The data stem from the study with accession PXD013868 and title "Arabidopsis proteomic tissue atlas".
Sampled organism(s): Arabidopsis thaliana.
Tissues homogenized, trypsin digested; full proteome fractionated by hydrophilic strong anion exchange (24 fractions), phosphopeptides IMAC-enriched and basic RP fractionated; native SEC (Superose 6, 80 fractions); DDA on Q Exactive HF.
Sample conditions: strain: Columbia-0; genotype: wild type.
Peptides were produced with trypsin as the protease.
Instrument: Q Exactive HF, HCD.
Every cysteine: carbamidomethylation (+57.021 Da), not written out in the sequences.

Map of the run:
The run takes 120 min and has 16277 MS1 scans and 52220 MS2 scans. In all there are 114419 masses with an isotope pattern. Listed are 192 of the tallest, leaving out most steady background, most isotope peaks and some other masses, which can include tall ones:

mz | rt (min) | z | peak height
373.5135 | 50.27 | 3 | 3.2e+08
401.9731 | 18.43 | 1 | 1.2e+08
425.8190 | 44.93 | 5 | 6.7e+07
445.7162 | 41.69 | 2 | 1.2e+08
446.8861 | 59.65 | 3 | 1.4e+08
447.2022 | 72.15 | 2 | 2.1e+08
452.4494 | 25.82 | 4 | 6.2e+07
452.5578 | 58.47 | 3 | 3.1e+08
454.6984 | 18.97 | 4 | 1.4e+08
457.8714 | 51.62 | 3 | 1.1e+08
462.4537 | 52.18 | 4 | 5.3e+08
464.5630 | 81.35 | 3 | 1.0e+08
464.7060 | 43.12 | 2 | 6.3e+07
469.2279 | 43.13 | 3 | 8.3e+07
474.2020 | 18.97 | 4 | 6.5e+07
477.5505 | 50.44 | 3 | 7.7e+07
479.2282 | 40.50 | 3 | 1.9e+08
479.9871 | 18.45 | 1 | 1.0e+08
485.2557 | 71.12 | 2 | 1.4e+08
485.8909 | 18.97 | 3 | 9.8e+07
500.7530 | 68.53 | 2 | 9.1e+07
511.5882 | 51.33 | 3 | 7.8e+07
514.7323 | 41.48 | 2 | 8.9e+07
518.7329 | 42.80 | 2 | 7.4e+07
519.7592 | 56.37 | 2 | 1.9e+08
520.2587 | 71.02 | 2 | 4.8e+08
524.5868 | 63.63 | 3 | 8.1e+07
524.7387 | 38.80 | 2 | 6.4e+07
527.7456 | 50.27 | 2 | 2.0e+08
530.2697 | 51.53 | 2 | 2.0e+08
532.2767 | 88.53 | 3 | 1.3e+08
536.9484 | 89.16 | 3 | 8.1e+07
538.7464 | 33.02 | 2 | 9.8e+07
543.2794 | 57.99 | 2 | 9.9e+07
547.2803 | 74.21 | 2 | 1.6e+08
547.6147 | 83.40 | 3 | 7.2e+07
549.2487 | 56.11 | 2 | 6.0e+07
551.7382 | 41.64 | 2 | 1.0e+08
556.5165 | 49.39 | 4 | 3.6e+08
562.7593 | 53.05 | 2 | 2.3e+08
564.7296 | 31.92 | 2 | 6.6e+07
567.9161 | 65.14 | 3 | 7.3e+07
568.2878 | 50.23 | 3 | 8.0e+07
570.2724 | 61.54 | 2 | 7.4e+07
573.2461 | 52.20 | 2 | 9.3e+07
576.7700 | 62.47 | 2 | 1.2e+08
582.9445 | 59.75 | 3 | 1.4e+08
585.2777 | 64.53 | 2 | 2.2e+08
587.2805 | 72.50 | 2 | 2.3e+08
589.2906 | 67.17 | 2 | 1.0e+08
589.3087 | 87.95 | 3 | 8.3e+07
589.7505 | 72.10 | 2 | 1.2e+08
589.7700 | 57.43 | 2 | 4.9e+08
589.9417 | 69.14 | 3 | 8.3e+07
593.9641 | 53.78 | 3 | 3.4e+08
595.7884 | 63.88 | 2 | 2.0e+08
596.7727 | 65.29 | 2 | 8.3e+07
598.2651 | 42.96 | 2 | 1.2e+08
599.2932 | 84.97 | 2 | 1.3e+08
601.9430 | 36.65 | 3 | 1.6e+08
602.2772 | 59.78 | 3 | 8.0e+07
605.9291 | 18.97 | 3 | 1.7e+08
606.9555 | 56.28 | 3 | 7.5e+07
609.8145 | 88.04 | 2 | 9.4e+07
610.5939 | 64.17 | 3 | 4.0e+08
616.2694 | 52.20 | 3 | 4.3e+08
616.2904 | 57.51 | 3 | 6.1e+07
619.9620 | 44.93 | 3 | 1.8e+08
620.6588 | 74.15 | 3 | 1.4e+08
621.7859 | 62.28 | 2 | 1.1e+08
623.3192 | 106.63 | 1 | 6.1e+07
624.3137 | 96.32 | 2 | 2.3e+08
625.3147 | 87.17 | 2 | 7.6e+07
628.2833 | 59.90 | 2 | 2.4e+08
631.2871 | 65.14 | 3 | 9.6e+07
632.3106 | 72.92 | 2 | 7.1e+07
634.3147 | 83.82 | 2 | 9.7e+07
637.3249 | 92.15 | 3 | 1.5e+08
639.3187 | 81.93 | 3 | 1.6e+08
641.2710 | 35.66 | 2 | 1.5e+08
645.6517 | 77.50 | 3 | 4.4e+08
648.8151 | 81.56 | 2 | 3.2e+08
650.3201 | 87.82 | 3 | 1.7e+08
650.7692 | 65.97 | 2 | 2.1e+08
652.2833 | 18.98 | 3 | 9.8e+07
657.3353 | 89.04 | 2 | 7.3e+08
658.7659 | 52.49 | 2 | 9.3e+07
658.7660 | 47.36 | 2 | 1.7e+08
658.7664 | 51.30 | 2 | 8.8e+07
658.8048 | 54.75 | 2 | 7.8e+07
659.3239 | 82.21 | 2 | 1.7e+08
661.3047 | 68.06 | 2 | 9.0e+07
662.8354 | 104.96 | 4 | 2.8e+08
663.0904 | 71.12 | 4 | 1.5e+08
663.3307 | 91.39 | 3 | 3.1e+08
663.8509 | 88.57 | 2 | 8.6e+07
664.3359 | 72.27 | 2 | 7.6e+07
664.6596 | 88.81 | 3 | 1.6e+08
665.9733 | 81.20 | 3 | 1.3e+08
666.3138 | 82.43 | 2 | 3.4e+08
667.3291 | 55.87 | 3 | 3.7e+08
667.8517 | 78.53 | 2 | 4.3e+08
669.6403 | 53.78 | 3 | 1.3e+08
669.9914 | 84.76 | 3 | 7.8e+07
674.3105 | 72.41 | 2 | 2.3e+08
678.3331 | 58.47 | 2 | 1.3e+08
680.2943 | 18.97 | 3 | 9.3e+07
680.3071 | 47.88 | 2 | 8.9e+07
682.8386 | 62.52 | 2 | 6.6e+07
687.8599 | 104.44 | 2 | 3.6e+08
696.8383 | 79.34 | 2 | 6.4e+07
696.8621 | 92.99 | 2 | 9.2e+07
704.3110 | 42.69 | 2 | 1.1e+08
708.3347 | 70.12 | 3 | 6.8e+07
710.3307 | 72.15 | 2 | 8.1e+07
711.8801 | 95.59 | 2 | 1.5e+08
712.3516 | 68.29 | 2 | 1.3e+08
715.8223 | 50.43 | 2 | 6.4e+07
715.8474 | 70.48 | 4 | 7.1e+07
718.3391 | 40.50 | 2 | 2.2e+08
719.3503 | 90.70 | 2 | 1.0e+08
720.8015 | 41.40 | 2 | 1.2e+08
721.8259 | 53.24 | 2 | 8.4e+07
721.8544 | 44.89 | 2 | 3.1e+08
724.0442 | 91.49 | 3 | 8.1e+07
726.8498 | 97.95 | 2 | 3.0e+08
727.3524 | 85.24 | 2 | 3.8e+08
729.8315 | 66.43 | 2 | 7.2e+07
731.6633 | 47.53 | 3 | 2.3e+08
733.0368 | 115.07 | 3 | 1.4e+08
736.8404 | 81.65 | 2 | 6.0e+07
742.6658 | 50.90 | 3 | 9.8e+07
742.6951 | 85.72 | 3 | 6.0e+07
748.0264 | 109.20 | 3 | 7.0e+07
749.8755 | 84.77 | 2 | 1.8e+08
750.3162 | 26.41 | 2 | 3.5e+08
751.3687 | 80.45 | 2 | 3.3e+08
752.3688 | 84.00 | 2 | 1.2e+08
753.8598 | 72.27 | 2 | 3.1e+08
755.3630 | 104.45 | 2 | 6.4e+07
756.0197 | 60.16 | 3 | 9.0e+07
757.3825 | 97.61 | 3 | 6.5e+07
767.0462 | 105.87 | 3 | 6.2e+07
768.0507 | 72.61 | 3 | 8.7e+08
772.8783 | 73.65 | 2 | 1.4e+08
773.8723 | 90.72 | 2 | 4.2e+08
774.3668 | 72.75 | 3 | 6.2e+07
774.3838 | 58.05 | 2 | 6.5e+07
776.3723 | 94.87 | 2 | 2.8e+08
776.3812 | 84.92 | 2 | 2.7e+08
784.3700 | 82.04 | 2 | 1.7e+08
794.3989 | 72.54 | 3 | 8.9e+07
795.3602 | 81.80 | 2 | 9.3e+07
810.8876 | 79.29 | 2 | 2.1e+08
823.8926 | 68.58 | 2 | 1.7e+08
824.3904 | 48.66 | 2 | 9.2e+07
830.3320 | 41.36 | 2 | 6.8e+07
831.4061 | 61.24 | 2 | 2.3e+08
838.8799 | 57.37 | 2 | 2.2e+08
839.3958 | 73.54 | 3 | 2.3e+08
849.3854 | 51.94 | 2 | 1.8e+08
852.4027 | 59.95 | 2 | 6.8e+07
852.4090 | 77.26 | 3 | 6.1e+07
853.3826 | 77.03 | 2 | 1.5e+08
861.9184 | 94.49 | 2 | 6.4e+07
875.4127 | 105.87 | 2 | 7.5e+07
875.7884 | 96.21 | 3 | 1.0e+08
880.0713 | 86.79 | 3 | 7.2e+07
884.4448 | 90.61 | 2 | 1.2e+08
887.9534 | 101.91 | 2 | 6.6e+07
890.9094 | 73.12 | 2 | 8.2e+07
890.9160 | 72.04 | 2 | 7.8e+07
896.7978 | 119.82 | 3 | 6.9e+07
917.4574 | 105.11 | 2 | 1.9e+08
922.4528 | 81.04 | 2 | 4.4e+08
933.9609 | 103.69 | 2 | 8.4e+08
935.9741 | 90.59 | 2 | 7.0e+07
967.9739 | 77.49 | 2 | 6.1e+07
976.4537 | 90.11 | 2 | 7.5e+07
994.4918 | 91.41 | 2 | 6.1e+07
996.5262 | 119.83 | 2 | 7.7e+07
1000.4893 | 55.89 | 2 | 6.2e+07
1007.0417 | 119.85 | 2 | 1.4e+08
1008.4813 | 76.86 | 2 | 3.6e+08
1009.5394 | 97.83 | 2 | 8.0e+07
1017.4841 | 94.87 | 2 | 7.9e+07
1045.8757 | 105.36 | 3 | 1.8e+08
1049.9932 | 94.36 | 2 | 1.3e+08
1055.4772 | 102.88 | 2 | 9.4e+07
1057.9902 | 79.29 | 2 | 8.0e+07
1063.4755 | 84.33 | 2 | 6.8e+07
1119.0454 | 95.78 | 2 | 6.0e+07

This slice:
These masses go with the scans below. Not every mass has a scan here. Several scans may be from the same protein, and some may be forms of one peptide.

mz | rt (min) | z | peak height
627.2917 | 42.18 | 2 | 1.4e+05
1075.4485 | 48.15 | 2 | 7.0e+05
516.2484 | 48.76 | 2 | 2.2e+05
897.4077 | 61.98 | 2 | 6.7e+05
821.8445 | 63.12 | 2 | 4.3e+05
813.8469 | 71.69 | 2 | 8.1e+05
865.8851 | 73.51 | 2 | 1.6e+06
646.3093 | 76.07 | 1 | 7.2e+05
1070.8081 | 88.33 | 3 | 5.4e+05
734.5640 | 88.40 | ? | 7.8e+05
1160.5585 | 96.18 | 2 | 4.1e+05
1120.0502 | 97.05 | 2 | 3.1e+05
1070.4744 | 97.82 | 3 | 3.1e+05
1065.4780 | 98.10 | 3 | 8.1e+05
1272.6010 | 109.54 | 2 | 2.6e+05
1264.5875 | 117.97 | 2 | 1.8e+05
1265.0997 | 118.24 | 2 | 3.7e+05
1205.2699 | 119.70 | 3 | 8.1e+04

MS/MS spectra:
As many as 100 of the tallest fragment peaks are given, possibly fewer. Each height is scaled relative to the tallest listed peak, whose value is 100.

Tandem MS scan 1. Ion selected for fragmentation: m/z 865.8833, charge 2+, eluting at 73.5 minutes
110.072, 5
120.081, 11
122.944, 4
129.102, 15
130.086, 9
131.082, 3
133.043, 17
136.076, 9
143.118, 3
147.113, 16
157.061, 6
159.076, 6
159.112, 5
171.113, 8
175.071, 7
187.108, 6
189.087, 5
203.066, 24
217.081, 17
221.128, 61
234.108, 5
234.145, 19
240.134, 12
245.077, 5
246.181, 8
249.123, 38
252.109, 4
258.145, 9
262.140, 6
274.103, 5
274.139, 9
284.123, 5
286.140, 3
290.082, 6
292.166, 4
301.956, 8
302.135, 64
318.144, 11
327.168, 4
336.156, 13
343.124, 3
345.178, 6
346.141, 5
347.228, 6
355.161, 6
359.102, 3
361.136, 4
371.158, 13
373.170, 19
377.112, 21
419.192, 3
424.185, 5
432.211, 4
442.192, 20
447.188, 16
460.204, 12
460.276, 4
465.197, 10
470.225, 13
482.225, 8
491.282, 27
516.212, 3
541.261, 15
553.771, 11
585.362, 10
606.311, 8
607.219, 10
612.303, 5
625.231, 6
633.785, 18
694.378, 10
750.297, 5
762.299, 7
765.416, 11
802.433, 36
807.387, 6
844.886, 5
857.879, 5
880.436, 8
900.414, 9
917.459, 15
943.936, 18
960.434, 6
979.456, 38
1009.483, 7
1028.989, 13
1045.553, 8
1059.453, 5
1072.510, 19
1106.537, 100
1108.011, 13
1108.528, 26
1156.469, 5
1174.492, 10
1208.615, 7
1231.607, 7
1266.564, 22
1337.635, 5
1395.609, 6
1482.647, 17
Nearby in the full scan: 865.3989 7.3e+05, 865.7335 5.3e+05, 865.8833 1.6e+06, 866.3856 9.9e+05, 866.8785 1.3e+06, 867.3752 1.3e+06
Peak labels: 147.113 = y_1 +K; 246.181 = y_2 +V; 460.276 = y_4 +DV; 694.378 = y_6 +SF; 765.416 = y_7 +A; 880.436 = y_8 +D; 1009.483 = y_9 +E; 1106.537 = y_10 +P; 553.771 = y_10++; 1266.564 = y_11 +C; 633.785 = y_11++; 1395.609 = y_12 +E; 1482.647 = y_13 +S; 249.123 = b_2 +TF; 336.156 = b_3 +S; 465.197 = b_4 +E; 625.231 = b_5 +C; 129.102 = y_1-H2O; 130.086 = y_1-NH3; 432.211 = y_8-NH3++; 318.144 = b_3-H2O; 447.188 = b_4-H2O; 607.219 = b_5-H2O; 221.128 = a_2; 274.103 = internal-DAS; 359.102 = internal-SEC-H2O; 377.112 = internal-SEC; 120.081 = imm(F); 133.043 = imm(C(cam))
Likeliest peptide: TFSECPEDASFDVVK
Reliability: 0.99

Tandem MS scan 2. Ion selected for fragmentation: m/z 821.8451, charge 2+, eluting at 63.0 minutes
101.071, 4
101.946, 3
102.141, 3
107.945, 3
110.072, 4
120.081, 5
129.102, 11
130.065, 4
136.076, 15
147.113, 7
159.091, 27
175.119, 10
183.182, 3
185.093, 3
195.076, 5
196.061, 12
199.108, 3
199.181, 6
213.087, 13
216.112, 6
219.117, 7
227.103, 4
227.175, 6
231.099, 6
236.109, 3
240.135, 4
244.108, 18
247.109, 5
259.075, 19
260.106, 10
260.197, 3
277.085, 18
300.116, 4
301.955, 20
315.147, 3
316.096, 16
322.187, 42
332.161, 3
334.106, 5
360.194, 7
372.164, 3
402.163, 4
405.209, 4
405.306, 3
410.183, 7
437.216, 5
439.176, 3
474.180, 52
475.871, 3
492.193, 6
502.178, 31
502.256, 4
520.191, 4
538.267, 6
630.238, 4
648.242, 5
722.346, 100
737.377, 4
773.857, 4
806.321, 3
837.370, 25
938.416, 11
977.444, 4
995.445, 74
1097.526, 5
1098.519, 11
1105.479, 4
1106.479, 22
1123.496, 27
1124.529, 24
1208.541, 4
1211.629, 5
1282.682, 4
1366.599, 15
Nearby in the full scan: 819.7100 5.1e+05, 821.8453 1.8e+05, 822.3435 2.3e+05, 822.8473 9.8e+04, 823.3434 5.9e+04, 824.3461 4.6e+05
Peak labels: 175.119 = y_1 +R; 322.187 = y_2 +F; 437.216 = y_3 +D; 538.267 = y_4 +T; 722.346 = y_6 +PS; 837.370 = y_7 +D; 938.416 = y_8 +T; 995.445 = y_9 +G; 1123.496 = y_10 +Q; 1366.599 = y_12 +GW; 277.085 = b_2 +EM(+15.99); 334.106 = b_3 +G; 520.191 = b_4 +W; 648.242 = b_5 +Q; 806.321 = b_7 +GT; 410.183 = y_7-H2O++; 977.444 = y_9-H2O; 1105.479 = y_10-H2O; 1106.479 = y_10-NH3; 213.087 = b_2-CH4SO; 259.075 = b_2-H2O; 316.096 = b_3-H2O; 502.178 = b_4-H2O; 630.238 = b_5-H2O; 492.193 = a_4; 185.093 = internal-PS; 216.112 = internal-GW-CO; 244.108 = internal-GW; 315.147 = internal-WQ; 372.164 = internal-GWQ; 402.163 = internal-QGTD; 101.071 = imm(Q); 120.081 = imm(F); 159.091 = imm(W)
Likeliest peptide: EM(+15.99)GWQGTDPSTDFR
Reliability: 0.99

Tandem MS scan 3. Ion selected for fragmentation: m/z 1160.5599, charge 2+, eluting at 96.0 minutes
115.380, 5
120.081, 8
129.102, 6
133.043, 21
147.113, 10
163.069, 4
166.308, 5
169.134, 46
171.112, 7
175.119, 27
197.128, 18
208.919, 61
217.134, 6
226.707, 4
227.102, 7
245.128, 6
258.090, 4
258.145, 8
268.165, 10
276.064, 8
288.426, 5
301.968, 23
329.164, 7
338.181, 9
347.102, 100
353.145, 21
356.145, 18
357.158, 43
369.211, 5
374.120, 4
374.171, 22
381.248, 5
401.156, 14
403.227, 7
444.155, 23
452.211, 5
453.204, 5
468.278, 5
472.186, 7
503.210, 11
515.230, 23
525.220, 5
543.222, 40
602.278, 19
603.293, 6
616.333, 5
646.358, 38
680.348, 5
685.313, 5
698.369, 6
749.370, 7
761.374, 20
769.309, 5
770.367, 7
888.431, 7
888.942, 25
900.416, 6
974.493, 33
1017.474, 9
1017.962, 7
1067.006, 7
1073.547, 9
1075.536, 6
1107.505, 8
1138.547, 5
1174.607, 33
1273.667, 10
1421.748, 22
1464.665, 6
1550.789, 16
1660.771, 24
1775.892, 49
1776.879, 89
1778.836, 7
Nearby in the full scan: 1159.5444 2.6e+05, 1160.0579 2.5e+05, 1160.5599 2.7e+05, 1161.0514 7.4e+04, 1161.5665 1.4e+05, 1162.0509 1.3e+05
Peak labels: 175.119 = y_1 +R; 403.227 = y_3 +LD; 646.358 = y_6 +GSV; 761.374 = y_7 +D; 974.493 = y_9 +NV; 1073.547 = y_10 +V; 1174.607 = y_11 +T; 1273.667 = y_12 +V; 1775.892 = y_16; 888.431 = y_16++; 347.102 = b_3 +ADC; 444.155 = b_4 +P; 543.222 = b_5 +V; 769.309 = b_7 +PE; 525.220 = b_5-H2O; 515.230 = a_5; 356.145 = internal-PEE; 357.158 = internal-CPV; 472.186 = internal-DCPV; 503.210 = internal-PEEF; 602.278 = internal-PEEFV; 120.081 = imm(F); 133.043 = imm(C(cam))
Likeliest peptide: ADCPVPEEFVTVNVDGSVLDR via the M+2 peak
Reliability: 0.99

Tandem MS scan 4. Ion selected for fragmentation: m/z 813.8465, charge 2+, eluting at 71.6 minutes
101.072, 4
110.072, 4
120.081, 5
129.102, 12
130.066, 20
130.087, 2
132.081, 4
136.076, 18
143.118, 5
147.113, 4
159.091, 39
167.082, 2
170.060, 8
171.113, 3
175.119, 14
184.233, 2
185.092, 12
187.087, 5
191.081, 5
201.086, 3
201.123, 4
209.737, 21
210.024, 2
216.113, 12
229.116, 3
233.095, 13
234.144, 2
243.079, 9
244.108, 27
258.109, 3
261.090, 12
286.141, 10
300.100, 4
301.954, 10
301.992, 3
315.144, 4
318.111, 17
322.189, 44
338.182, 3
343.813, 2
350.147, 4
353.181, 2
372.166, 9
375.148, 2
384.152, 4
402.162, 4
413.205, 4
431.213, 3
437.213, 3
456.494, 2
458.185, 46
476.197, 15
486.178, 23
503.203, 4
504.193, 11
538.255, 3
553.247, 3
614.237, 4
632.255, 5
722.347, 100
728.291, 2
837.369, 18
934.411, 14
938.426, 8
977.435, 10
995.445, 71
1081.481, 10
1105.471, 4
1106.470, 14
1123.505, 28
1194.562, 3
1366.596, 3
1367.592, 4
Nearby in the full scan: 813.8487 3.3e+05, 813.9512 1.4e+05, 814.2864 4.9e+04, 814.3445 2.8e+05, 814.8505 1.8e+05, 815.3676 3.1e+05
Against scan 2, the neutral mass is about 16.00 Da lighter. Recurring here: scan 2's y_3, y_4, y_6, y_7, y_8, y_9, y_10 and y_12. Moved by the same mass: that scan's b_2 to 261.090, b_3 to 318.111, b_4 to 504.193, b_5 to 632.255.
Peak labels: 175.119 = y_1 +R; 322.189 = y_2 +F; 437.213 = y_3 +D; 538.255 = y_4 +T; 722.347 = y_6 +PS; 837.369 = y_7 +D; 938.426 = y_8 +T; 995.445 = y_9 +G; 1123.505 = y_10 +Q; 1366.596 = y_12 +GW; 261.090 = b_2 +EM; 318.111 = b_3 +G; 504.193 = b_4 +W; 632.255 = b_5 +Q; 977.435 = y_9-H2O; 1105.471 = y_10-H2O; 1106.470 = y_10-NH3; 553.247 = y_10-H2O++; 243.079 = b_2-H2O; 300.100 = b_3-H2O; 486.178 = b_4-H2O; 614.237 = b_5-H2O; 233.095 = a_2; 476.197 = a_4; 167.082 = internal-PS-H2O; 185.092 = internal-PS; 216.113 = internal-GW-CO; 244.108 = internal-GW; 286.141 = internal-PST; 315.144 = internal-WQ; 372.166 = internal-GWQ; 375.148 = internal-MGW; 402.162 = internal-QGTD; 101.072 = imm(Q); 120.081 = imm(F); 159.091 = imm(W); 1367.592 = y_12 iso1
Likeliest peptide: EMGWQGTDPSTDFR
Reliability: 0.99

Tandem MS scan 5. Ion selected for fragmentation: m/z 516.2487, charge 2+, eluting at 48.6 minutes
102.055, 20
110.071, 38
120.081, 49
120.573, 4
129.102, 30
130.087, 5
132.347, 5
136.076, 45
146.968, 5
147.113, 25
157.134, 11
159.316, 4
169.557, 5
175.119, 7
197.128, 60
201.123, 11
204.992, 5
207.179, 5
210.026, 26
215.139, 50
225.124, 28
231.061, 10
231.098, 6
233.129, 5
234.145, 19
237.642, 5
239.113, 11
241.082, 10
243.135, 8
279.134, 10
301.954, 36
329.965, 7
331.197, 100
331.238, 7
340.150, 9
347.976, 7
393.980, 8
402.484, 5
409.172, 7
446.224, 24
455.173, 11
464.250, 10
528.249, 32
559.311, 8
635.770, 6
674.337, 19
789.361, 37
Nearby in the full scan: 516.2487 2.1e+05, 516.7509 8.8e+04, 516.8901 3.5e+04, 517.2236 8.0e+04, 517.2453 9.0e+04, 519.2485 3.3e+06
Peak labels: 147.113 = y_1 +K; 234.145 = y_2 +S; 331.197 = y_3 +P; 446.224 = y_4 +D; 559.311 = y_5 +L; 674.337 = y_6 +D; 789.361 = y_7 +D; 243.135 = b_2 +EL; 129.102 = y_1-H2O; 130.087 = y_1-NH3; 225.124 = b_2-H2O; 340.150 = b_3-H2O; 455.173 = b_4-H2O; 102.055 = a_1; 215.139 = a_2; 231.061 = internal-DD
Likeliest peptide: ELDDLDPSK
Reliability: 0.99

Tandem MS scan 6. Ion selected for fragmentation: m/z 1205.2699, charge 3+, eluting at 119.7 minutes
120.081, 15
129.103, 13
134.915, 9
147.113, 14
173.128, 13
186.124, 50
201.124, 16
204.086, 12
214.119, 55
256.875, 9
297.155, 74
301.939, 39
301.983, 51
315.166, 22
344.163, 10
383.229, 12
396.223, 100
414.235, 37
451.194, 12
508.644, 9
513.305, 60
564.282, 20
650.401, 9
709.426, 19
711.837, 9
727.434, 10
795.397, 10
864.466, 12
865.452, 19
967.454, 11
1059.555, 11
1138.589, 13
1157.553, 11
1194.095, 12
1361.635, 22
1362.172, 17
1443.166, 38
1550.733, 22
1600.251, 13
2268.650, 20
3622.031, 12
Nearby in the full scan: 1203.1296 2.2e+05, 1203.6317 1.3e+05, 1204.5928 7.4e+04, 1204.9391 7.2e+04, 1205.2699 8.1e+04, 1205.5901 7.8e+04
Peak labels: 147.113 = y_1 +K; 451.194 = y_4 +CGS; 564.282 = y_5 +I; 865.452 = y_8 +TTV; 1361.635 = y_25++; 1443.166 = y_26++ +Y; 214.119 = b_2 +NV; 315.166 = b_3 +T; 414.235 = b_4 +V; 513.305 = b_5 +V; 727.434 = b_7 +TI; 129.103 = y_1-H2O; 297.155 = b_3-H2O; 396.223 = b_4-H2O; 709.426 = b_7-H2O; 186.124 = a_2; 173.128 = internal-VT-CO; 201.124 = internal-VT
Likeliest peptide: NVTVVTIYSSLGEEALCHSLN(+0.98)ETEVTTVICGSK via the M+2 peak
Reliability: 0.90

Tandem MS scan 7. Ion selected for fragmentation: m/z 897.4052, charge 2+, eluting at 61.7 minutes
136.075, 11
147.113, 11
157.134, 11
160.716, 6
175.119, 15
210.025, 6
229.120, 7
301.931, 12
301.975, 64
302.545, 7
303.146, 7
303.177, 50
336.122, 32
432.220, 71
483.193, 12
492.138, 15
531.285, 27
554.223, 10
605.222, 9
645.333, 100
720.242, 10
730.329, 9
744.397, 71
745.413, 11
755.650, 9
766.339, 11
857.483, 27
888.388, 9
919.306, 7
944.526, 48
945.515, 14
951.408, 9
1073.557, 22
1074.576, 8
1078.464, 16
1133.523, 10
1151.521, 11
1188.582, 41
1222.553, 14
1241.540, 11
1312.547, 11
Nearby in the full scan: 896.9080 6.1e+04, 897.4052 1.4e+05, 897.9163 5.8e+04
Peak labels: 175.119 = y_1 +R; 303.177 = y_3 +GA; 432.220 = y_4 +E; 531.285 = y_5 +V; 645.333 = y_6 +N; 744.397 = y_7 +V; 857.483 = y_8 +L; 1073.557 = y_10 +ES; 1188.582 = y_11 +D; 229.120 = b_2 +ID; 605.222 = b_5 +DNM(+15.99); 720.242 = b_6 +D; 919.306 = b_8-NH3; 888.388 = prec-NH3++; 492.138 = internal-DDNM(+15.99)
Likeliest peptide: IDDNM(+15.99)DESLVNVEGAR via the M+1 peak
Reliability: 0.99

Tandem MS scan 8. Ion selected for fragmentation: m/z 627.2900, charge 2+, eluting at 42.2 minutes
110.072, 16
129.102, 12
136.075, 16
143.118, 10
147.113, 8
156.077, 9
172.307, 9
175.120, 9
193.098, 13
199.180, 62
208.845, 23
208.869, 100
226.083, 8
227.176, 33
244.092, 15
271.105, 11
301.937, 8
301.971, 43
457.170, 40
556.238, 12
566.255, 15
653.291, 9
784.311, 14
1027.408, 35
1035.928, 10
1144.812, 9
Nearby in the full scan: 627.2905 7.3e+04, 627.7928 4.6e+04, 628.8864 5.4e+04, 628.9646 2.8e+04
Peak labels: 156.077 = y_1 +H; 271.105 = y_2 +D; 457.170 = y_4 +AD; 556.238 = y_5 +V; 1027.408 = y_9; 227.176 = b_2 +LL; 199.180 = a_2; 226.083 = internal-NE-H2O; 244.092 = internal-NE; 110.072 = imm(H)
Likeliest peptide: LLNENNVADDH
Reliability: 0.99

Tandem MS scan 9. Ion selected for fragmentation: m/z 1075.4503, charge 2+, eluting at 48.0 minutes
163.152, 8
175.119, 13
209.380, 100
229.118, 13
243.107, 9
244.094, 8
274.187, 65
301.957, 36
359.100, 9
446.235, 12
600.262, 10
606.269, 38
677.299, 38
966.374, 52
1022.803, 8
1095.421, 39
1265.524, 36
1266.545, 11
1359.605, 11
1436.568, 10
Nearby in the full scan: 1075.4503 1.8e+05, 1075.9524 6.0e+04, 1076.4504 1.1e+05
Peak labels: 175.119 = y_1 +R; 274.187 = y_2 +V; 446.235 = y_4 +GD; 606.269 = y_5 +C; 677.299 = y_6 +A; 966.374 = y_8 +CE; 1095.421 = y_9 +E; 1265.524 = y_11 +GL; 229.118 = b_2 +VE; 600.262 = b_5 +ENQ; 243.107 = internal-NQ; 244.094 = internal-EN
Likeliest peptide: VEENQNGNGLECEACGDVR
Reliability: 0.99

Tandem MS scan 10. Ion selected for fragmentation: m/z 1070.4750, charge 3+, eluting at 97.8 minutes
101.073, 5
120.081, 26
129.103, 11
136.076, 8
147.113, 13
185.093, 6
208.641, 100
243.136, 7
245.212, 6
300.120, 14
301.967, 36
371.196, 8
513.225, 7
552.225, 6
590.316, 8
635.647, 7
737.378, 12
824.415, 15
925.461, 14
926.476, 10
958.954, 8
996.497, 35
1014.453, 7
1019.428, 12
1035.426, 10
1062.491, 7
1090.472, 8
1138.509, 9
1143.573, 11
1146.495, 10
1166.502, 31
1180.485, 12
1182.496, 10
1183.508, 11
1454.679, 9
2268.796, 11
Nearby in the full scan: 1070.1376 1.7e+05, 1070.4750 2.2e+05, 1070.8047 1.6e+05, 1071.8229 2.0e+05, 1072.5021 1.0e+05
Peak labels: 147.113 = y_1 +K; 590.316 = y_5; 737.378 = y_6 +F; 824.415 = y_7 +S; 925.461 = y_8 +T; 996.497 = y_9 +A; 1019.428 = b_8; 1166.502 = b_9 +F; 129.103 = y_1-H2O; 1138.509 = a_9; 300.120 = internal-PSD; 120.081 = imm(F)
Likeliest peptide: RVICMDDEFPSDVNSNWM(+15.99)ATSFTDVQK via the M+1 peak
Reliability: 0.50
Other contenders: RVICMDDEFPSDVNSNW(+15.99)MATSFTDVQK via the M+1 peak (0.20); RVICM(+15.99)DDEFPSDVNSNWMATSFTDVQK via the M+1 peak (0.10)
The site of the modification is ambiguous.

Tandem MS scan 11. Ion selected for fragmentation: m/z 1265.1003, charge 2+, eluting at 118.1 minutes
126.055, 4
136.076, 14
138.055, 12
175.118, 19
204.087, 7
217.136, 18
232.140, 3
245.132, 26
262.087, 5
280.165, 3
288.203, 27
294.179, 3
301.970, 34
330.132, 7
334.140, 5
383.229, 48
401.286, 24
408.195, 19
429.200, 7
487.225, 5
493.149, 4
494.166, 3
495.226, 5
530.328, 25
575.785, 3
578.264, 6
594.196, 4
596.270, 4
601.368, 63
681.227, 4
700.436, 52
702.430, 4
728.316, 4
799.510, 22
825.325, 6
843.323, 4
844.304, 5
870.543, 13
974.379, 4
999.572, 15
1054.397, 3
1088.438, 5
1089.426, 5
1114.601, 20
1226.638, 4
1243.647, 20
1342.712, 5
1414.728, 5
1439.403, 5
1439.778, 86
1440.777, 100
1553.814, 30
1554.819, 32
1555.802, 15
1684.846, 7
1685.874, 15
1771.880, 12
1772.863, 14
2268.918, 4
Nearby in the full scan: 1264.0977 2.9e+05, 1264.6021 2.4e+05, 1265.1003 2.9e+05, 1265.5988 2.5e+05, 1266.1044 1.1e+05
Peak labels: 175.118 = y_1 +R; 288.203 = y_2 +L; 401.286 = y_3 +I; 530.328 = y_4 +E; 601.368 = y_5 +A; 700.436 = y_6 +V; 799.510 = y_7 +V; 870.543 = y_8 +A; 999.572 = y_9 +E; 1114.601 = y_10 +D; 1243.647 = y_11 +E; 1342.712 = y_12 +V; 1439.778 = y_13 +P; 1553.814 = y_14 +N; 1684.846 = y_15 +M; 1771.880 = y_16 +S; 245.132 = b_2 +MI; 408.195 = b_3 +Y; 495.226 = b_4 +S; 596.270 = b_5 +T; 843.323 = b_7 +CS; 974.379 = b_8 +M; 1088.438 = b_9 +N; 1226.638 = y_11-NH3; 578.264 = b_5-H2O; 825.325 = b_7-H2O; 217.136 = a_2; 262.087 = internal-TC; 493.149 = internal-CSMN; 136.076 = imm(Y); 1440.777 = y_13 iso1; 1554.819 = y_14 iso1
Likeliest peptide: MIYSTCSMNPVEDEAVVAEILR via the M+2 peak
Reliability: 0.99

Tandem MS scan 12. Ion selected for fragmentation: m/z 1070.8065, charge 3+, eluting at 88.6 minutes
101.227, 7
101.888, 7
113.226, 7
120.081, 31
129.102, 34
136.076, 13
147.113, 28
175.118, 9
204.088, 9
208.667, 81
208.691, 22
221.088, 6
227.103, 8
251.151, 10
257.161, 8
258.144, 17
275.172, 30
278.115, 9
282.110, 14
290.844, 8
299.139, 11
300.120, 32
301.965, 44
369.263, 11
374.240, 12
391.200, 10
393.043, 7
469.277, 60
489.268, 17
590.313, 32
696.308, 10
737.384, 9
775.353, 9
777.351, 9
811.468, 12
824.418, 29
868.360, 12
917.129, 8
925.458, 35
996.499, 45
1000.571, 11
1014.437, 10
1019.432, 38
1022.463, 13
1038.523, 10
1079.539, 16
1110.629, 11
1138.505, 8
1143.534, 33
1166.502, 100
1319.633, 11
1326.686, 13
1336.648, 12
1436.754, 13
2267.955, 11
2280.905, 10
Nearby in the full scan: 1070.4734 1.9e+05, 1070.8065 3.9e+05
Peak labels: 147.113 = y_1 +K; 275.172 = y_2 +Q; 374.240 = y_3 +V; 489.268 = y_4 +D; 590.313 = y_5 +T; 737.384 = y_6 +F; 824.418 = y_7 +S; 925.458 = y_8 +T; 996.499 = y_9 +A; 1143.534 = y_10 +M(+15.99); 369.263 = b_3 +RVI; 775.353 = b_6 +CMD; 1019.432 = b_8 +DE; 1166.502 = b_9 +F; 129.102 = y_1-H2O; 257.161 = y_2-H2O; 258.144 = y_2-NH3; 1079.539 = y_10-CH4SO; 1138.505 = a_9; 282.110 = internal-PSD-H2O; 300.120 = internal-PSD; 120.081 = imm(F)
Likeliest peptide: RVICMDDEFPSDVNSNWM(+15.99)ATSFTDVQK via the M+2 peak
Reliability: 0.45
Other contenders: RVICMDDEFPSDVN(+0.98)SNWM(+15.99)ATSFTDVQK via the M+1 peak (0.35); RVICMDDEFPSDVNSN(+0.98)WM(+15.99)ATSFTDVQK via the M+1 peak (0.20)
Either deamidation, or the instrument picked a heavier isotope.

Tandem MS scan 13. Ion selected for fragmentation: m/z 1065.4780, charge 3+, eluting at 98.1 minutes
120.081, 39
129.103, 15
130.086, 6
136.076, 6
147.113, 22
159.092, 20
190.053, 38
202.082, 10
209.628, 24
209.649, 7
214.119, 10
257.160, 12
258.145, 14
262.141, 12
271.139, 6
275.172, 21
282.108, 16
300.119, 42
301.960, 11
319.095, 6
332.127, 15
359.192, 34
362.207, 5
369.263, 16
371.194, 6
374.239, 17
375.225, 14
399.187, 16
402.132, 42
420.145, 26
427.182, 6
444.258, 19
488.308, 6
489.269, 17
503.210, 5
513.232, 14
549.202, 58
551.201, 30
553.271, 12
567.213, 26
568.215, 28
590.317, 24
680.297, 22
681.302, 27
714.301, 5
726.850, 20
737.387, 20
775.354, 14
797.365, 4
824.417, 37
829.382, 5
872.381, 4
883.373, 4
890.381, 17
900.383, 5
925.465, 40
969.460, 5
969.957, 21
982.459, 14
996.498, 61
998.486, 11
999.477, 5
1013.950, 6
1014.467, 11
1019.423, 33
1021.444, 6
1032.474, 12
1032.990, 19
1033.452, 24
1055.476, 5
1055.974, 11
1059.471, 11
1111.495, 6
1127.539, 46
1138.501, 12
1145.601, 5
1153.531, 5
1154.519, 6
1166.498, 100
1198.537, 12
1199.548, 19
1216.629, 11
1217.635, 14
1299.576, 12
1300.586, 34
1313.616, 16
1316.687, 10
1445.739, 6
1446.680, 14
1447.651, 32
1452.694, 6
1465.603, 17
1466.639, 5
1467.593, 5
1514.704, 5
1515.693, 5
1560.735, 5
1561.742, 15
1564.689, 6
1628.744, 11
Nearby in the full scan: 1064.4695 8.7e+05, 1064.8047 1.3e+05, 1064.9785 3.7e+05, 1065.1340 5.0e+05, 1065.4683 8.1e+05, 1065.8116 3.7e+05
Peak labels: 147.113 = y_1 +K; 275.172 = y_2 +Q; 374.239 = y_3 +V; 489.269 = y_4 +D; 590.317 = y_5 +T; 737.387 = y_6 +F; 824.417 = y_7 +S; 925.465 = y_8 +T; 996.498 = y_9 +A; 1127.539 = y_10 +M; 1313.616 = y_11 +W; 1514.704 = y_13 +SN; 1628.744 = y_14 +N; 1013.950 = y_18++; 369.263 = b_3 +RVI; 775.354 = b_6 +CMD; 890.381 = b_7 +D; 1019.423 = b_8 +E; 1166.498 = b_9 +F; 1465.603 = b_12 +PSD; 1564.689 = b_13 +V; 883.373 = b_15++ +NS; 1033.452 = b_17++ +NW; 129.103 = y_1-H2O; 130.086 = y_1-NH3; 257.160 = y_2-H2O; 258.145 = y_2-NH3; 120.081 = b_2-NH3++; 872.381 = b_7-H2O; 1138.501 = a_9; 282.108 = internal-PSD-H2O; 300.119 = internal-PSD; 399.187 = internal-PSDV; 503.210 = internal-NWMA; 513.232 = internal-PSDVN; 159.092 = imm(W)
Likeliest peptide: RVICMDDEFPSDVNSNWMATSFTDVQK via the M+2 peak
Reliability: 0.99

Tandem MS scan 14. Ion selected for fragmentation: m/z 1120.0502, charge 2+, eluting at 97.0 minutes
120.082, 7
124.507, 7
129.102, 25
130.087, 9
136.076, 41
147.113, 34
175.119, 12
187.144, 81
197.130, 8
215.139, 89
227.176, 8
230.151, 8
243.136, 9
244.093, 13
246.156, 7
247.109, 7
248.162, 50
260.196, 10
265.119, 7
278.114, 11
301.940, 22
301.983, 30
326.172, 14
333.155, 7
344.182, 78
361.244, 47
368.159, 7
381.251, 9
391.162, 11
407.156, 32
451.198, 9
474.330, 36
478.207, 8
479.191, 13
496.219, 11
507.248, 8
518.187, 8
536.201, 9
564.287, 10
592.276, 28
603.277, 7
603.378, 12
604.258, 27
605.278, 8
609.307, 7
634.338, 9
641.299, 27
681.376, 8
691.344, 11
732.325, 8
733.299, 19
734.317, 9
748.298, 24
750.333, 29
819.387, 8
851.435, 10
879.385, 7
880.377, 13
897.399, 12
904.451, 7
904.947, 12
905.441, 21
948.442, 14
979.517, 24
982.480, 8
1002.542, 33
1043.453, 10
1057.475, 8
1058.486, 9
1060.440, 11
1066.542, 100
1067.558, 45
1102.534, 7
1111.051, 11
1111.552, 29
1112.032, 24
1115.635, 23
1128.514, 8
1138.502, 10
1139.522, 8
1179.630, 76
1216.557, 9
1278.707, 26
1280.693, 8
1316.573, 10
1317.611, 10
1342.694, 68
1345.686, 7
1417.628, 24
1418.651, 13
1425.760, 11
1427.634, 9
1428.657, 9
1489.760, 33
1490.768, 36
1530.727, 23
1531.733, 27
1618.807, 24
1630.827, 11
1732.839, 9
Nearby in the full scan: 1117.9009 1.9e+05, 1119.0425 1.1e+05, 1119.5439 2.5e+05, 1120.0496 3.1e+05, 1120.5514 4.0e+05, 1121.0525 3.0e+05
Peak labels: 147.113 = y_1 +K; 248.162 = y_2 +T; 361.244 = y_3 +L; 474.330 = y_4 +L; 603.378 = y_5 +E; 979.517 = y_8 +QM(+15.99)T; 1066.542 = y_9 +S; 1179.630 = y_10 +L; 1342.694 = y_11 +Y; 1489.760 = y_12 +F; 1618.807 = y_13 +E; 1732.839 = y_14 +N; 215.139 = b_2 +TL; 344.182 = b_3 +E; 507.248 = b_4 +Y; 750.333 = b_6 +NE; 897.399 = b_7 +F; 129.102 = y_1-H2O; 130.087 = y_1-NH3; 230.151 = y_2-H2O; 1002.542 = y_9-CH4SO; 1115.635 = y_10-CH4SO; 1425.760 = y_12-CH4SO; 197.130 = b_2-H2O; 326.172 = b_3-H2O; 603.277 = b_5-H2O; 604.258 = b_5-NH3; 732.325 = b_6-H2O; 733.299 = b_6-NH3; 879.385 = b_7-H2O; 880.377 = b_7-NH3; 187.144 = a_2; 1111.051 = prec-H2O++; 227.176 = internal-LL; 243.136 = internal-LE; 244.093 = internal-NE; 278.114 = internal-YN; 391.162 = internal-NEF; 407.156 = internal-EYN; 536.201 = internal-EYNE; 120.082 = imm(F); 136.076 = imm(Y); 1111.552 = prec-H2O++ iso1; 1490.768 = y_12 iso1
Likeliest peptide: TLEYNEFYLSQM(+15.99)TELLTK
Reliability: 0.99
Probably co-isolated: QFGYIVLTTSAGIMDHEEAR/2 at m/z 1119.55, with 175.119 = y_1; 246.156 = y_2; 333.155 = b_3; 496.219 = b_4; 609.307 = b_5; 641.299 = y_5; 1057.475 = y_9; 1128.514 = y_10; 1530.727 = y_14

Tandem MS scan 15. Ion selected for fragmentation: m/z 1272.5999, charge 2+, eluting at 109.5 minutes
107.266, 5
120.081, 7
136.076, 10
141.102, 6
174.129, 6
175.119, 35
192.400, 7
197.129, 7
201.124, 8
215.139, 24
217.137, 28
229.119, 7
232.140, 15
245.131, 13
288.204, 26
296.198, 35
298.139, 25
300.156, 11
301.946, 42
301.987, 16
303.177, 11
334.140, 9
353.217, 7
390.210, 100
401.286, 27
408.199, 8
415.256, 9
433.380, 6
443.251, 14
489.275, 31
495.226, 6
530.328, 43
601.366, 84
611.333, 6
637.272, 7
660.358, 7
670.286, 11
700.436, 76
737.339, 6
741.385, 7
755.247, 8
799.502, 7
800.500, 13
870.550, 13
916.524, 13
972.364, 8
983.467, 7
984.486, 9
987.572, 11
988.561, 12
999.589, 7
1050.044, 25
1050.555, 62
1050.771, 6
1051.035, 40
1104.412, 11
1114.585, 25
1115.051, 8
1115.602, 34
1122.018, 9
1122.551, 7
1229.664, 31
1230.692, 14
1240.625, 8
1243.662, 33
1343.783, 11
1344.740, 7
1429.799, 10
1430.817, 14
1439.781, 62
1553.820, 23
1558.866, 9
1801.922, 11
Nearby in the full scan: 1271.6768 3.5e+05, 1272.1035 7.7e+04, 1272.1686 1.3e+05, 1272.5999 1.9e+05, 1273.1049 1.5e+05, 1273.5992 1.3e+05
Peak labels: 175.119 = y_1 +R; 288.204 = y_2 +L; 401.286 = y_3 +I; 530.328 = y_4 +E; 601.366 = y_5 +A; 700.436 = y_6 +V; 799.502 = y_7 +V; 870.550 = y_8 +A; 999.589 = y_9 +E; 1243.662 = y_11 +ED; 1439.781 = y_13 +PV; 1553.820 = y_14 +N; 245.131 = b_2 +MI; 408.199 = b_3 +Y; 495.226 = b_4 +S; 1104.412 = b_9; 972.364 = b_8-H2O; 217.137 = a_2; 300.156 = internal-EAV; 136.076 = imm(Y); 800.500 = y_7 iso1
Likeliest peptide: MIYSTCSM(+15.99)NPVEDEAVVAEILR via the M+1 peak
Reliability: 0.99

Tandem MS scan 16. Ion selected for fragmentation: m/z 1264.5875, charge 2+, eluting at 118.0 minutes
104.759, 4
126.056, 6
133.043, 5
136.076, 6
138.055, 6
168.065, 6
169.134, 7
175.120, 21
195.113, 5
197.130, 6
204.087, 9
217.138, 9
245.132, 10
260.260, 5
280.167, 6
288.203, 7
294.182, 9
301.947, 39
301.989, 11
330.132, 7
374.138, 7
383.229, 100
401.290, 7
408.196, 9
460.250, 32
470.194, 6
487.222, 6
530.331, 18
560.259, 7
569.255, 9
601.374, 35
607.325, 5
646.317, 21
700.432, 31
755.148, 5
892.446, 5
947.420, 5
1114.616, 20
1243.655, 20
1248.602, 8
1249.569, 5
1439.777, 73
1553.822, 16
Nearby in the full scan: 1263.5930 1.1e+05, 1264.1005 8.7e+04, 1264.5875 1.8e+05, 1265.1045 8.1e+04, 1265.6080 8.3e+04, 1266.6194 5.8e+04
Peak labels: 175.120 = y_1 +R; 288.203 = y_2 +L; 401.290 = y_3 +I; 530.331 = y_4 +E; 601.374 = y_5 +A; 700.432 = y_6 +V; 1114.616 = y_10; 1243.655 = y_11 +E; 1439.777 = y_13 +PV; 1553.822 = y_14 +N; 245.132 = b_2 +MI; 408.196 = b_3 +Y; 217.138 = a_2; 169.134 = internal-PV-CO; 197.130 = internal-PV; 133.043 = imm(C(cam)); 136.076 = imm(Y)
Likeliest peptide: MIYSTCSMNPVEDEAVVAEILR via the M+1 peak
Reliability: 0.80
Other contenders: MIYSTCSMN(+0.98)PVEDEAVVAEILR (0.10)
Either deamidation, or the instrument picked a heavier isotope.

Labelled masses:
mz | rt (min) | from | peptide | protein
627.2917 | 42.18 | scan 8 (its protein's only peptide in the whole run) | LLNENNVADDH | IPCS3 (rests on one peptide)
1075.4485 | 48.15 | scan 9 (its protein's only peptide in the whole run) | VEENQNGNGLECEACGDVR | At3g28850 (rests on one peptide)
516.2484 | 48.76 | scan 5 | ELDDLDPSK | MAIL1
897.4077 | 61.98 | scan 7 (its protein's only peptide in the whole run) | IDDNM(+15.99)DESLVNVEGAR via the M+1 peak | SYP31 (rests on one peptide)
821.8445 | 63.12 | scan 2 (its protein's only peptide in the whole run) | EM(+15.99)GWQGTDPSTDFR | ELMO domain-containing protein (A0A5S9X8S3) (rests on one peptide)
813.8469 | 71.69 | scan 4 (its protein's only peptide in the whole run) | EMGWQGTDPSTDFR | ELMO domain-containing protein (A0A5S9X8S3) (rests on one peptide)
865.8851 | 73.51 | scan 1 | TFSECPEDASFDVVK | MAIL1
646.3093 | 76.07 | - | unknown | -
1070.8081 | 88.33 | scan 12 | RVICMDDEFPSDVNSNWM(+15.99)ATSFTDVQK via the M+2 peak (uncertain) | LACS9
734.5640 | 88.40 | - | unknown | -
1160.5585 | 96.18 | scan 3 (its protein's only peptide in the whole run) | ADCPVPEEFVTVNVDGSVLDR via the M+2 peak | SMU2 (rests on one peptide)
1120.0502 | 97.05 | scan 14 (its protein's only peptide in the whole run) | TLEYNEFYLSQM(+15.99)TELLTK | FUC1 (rests on one peptide)
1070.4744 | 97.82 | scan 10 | RVICMDDEFPSDVNSNWM(+15.99)ATSFTDVQK via the M+1 peak (site uncertain) | LACS9
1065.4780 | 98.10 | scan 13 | RVICMDDEFPSDVNSNWMATSFTDVQK via the M+2 peak | LACS9
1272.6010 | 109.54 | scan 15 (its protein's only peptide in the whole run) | MIYSTCSM(+15.99)NPVEDEAVVAEILR via the M+1 peak | Uncharacterized protein At2g22400 (Q9SJZ4) (rests on one peptide)
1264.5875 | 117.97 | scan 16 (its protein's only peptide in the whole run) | MIYSTCSMNPVEDEAVVAEILR via the M+1 peak (uncertain) | Uncharacterized protein At2g22400 (Q9SJZ4) (rests on one peptide)
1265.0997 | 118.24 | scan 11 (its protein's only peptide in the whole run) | MIYSTCSMNPVEDEAVVAEILR via the M+2 peak | Uncharacterized protein At2g22400 (Q9SJZ4) (rests on one peptide)
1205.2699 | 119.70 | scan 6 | NVTVVTIYSSLGEEALCHSLN(+0.98)ETEVTTVICGSK via the M+2 peak | LACS9

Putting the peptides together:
- Scans 1 and 5: 2 peptides of Protein MAIN-LIKE 1 (MAIL1, Q9SK32). These scans cover residues 159-173 and 289-297 of its 509 residues.
- Scans 6, 10, 12 and 13: 2 peptides of Long chain acyl-CoA synthetase 9, chloroplastic (LACS9, Q9CAP8). These scans cover residues 155-187 and 204-230 of its 691 residues.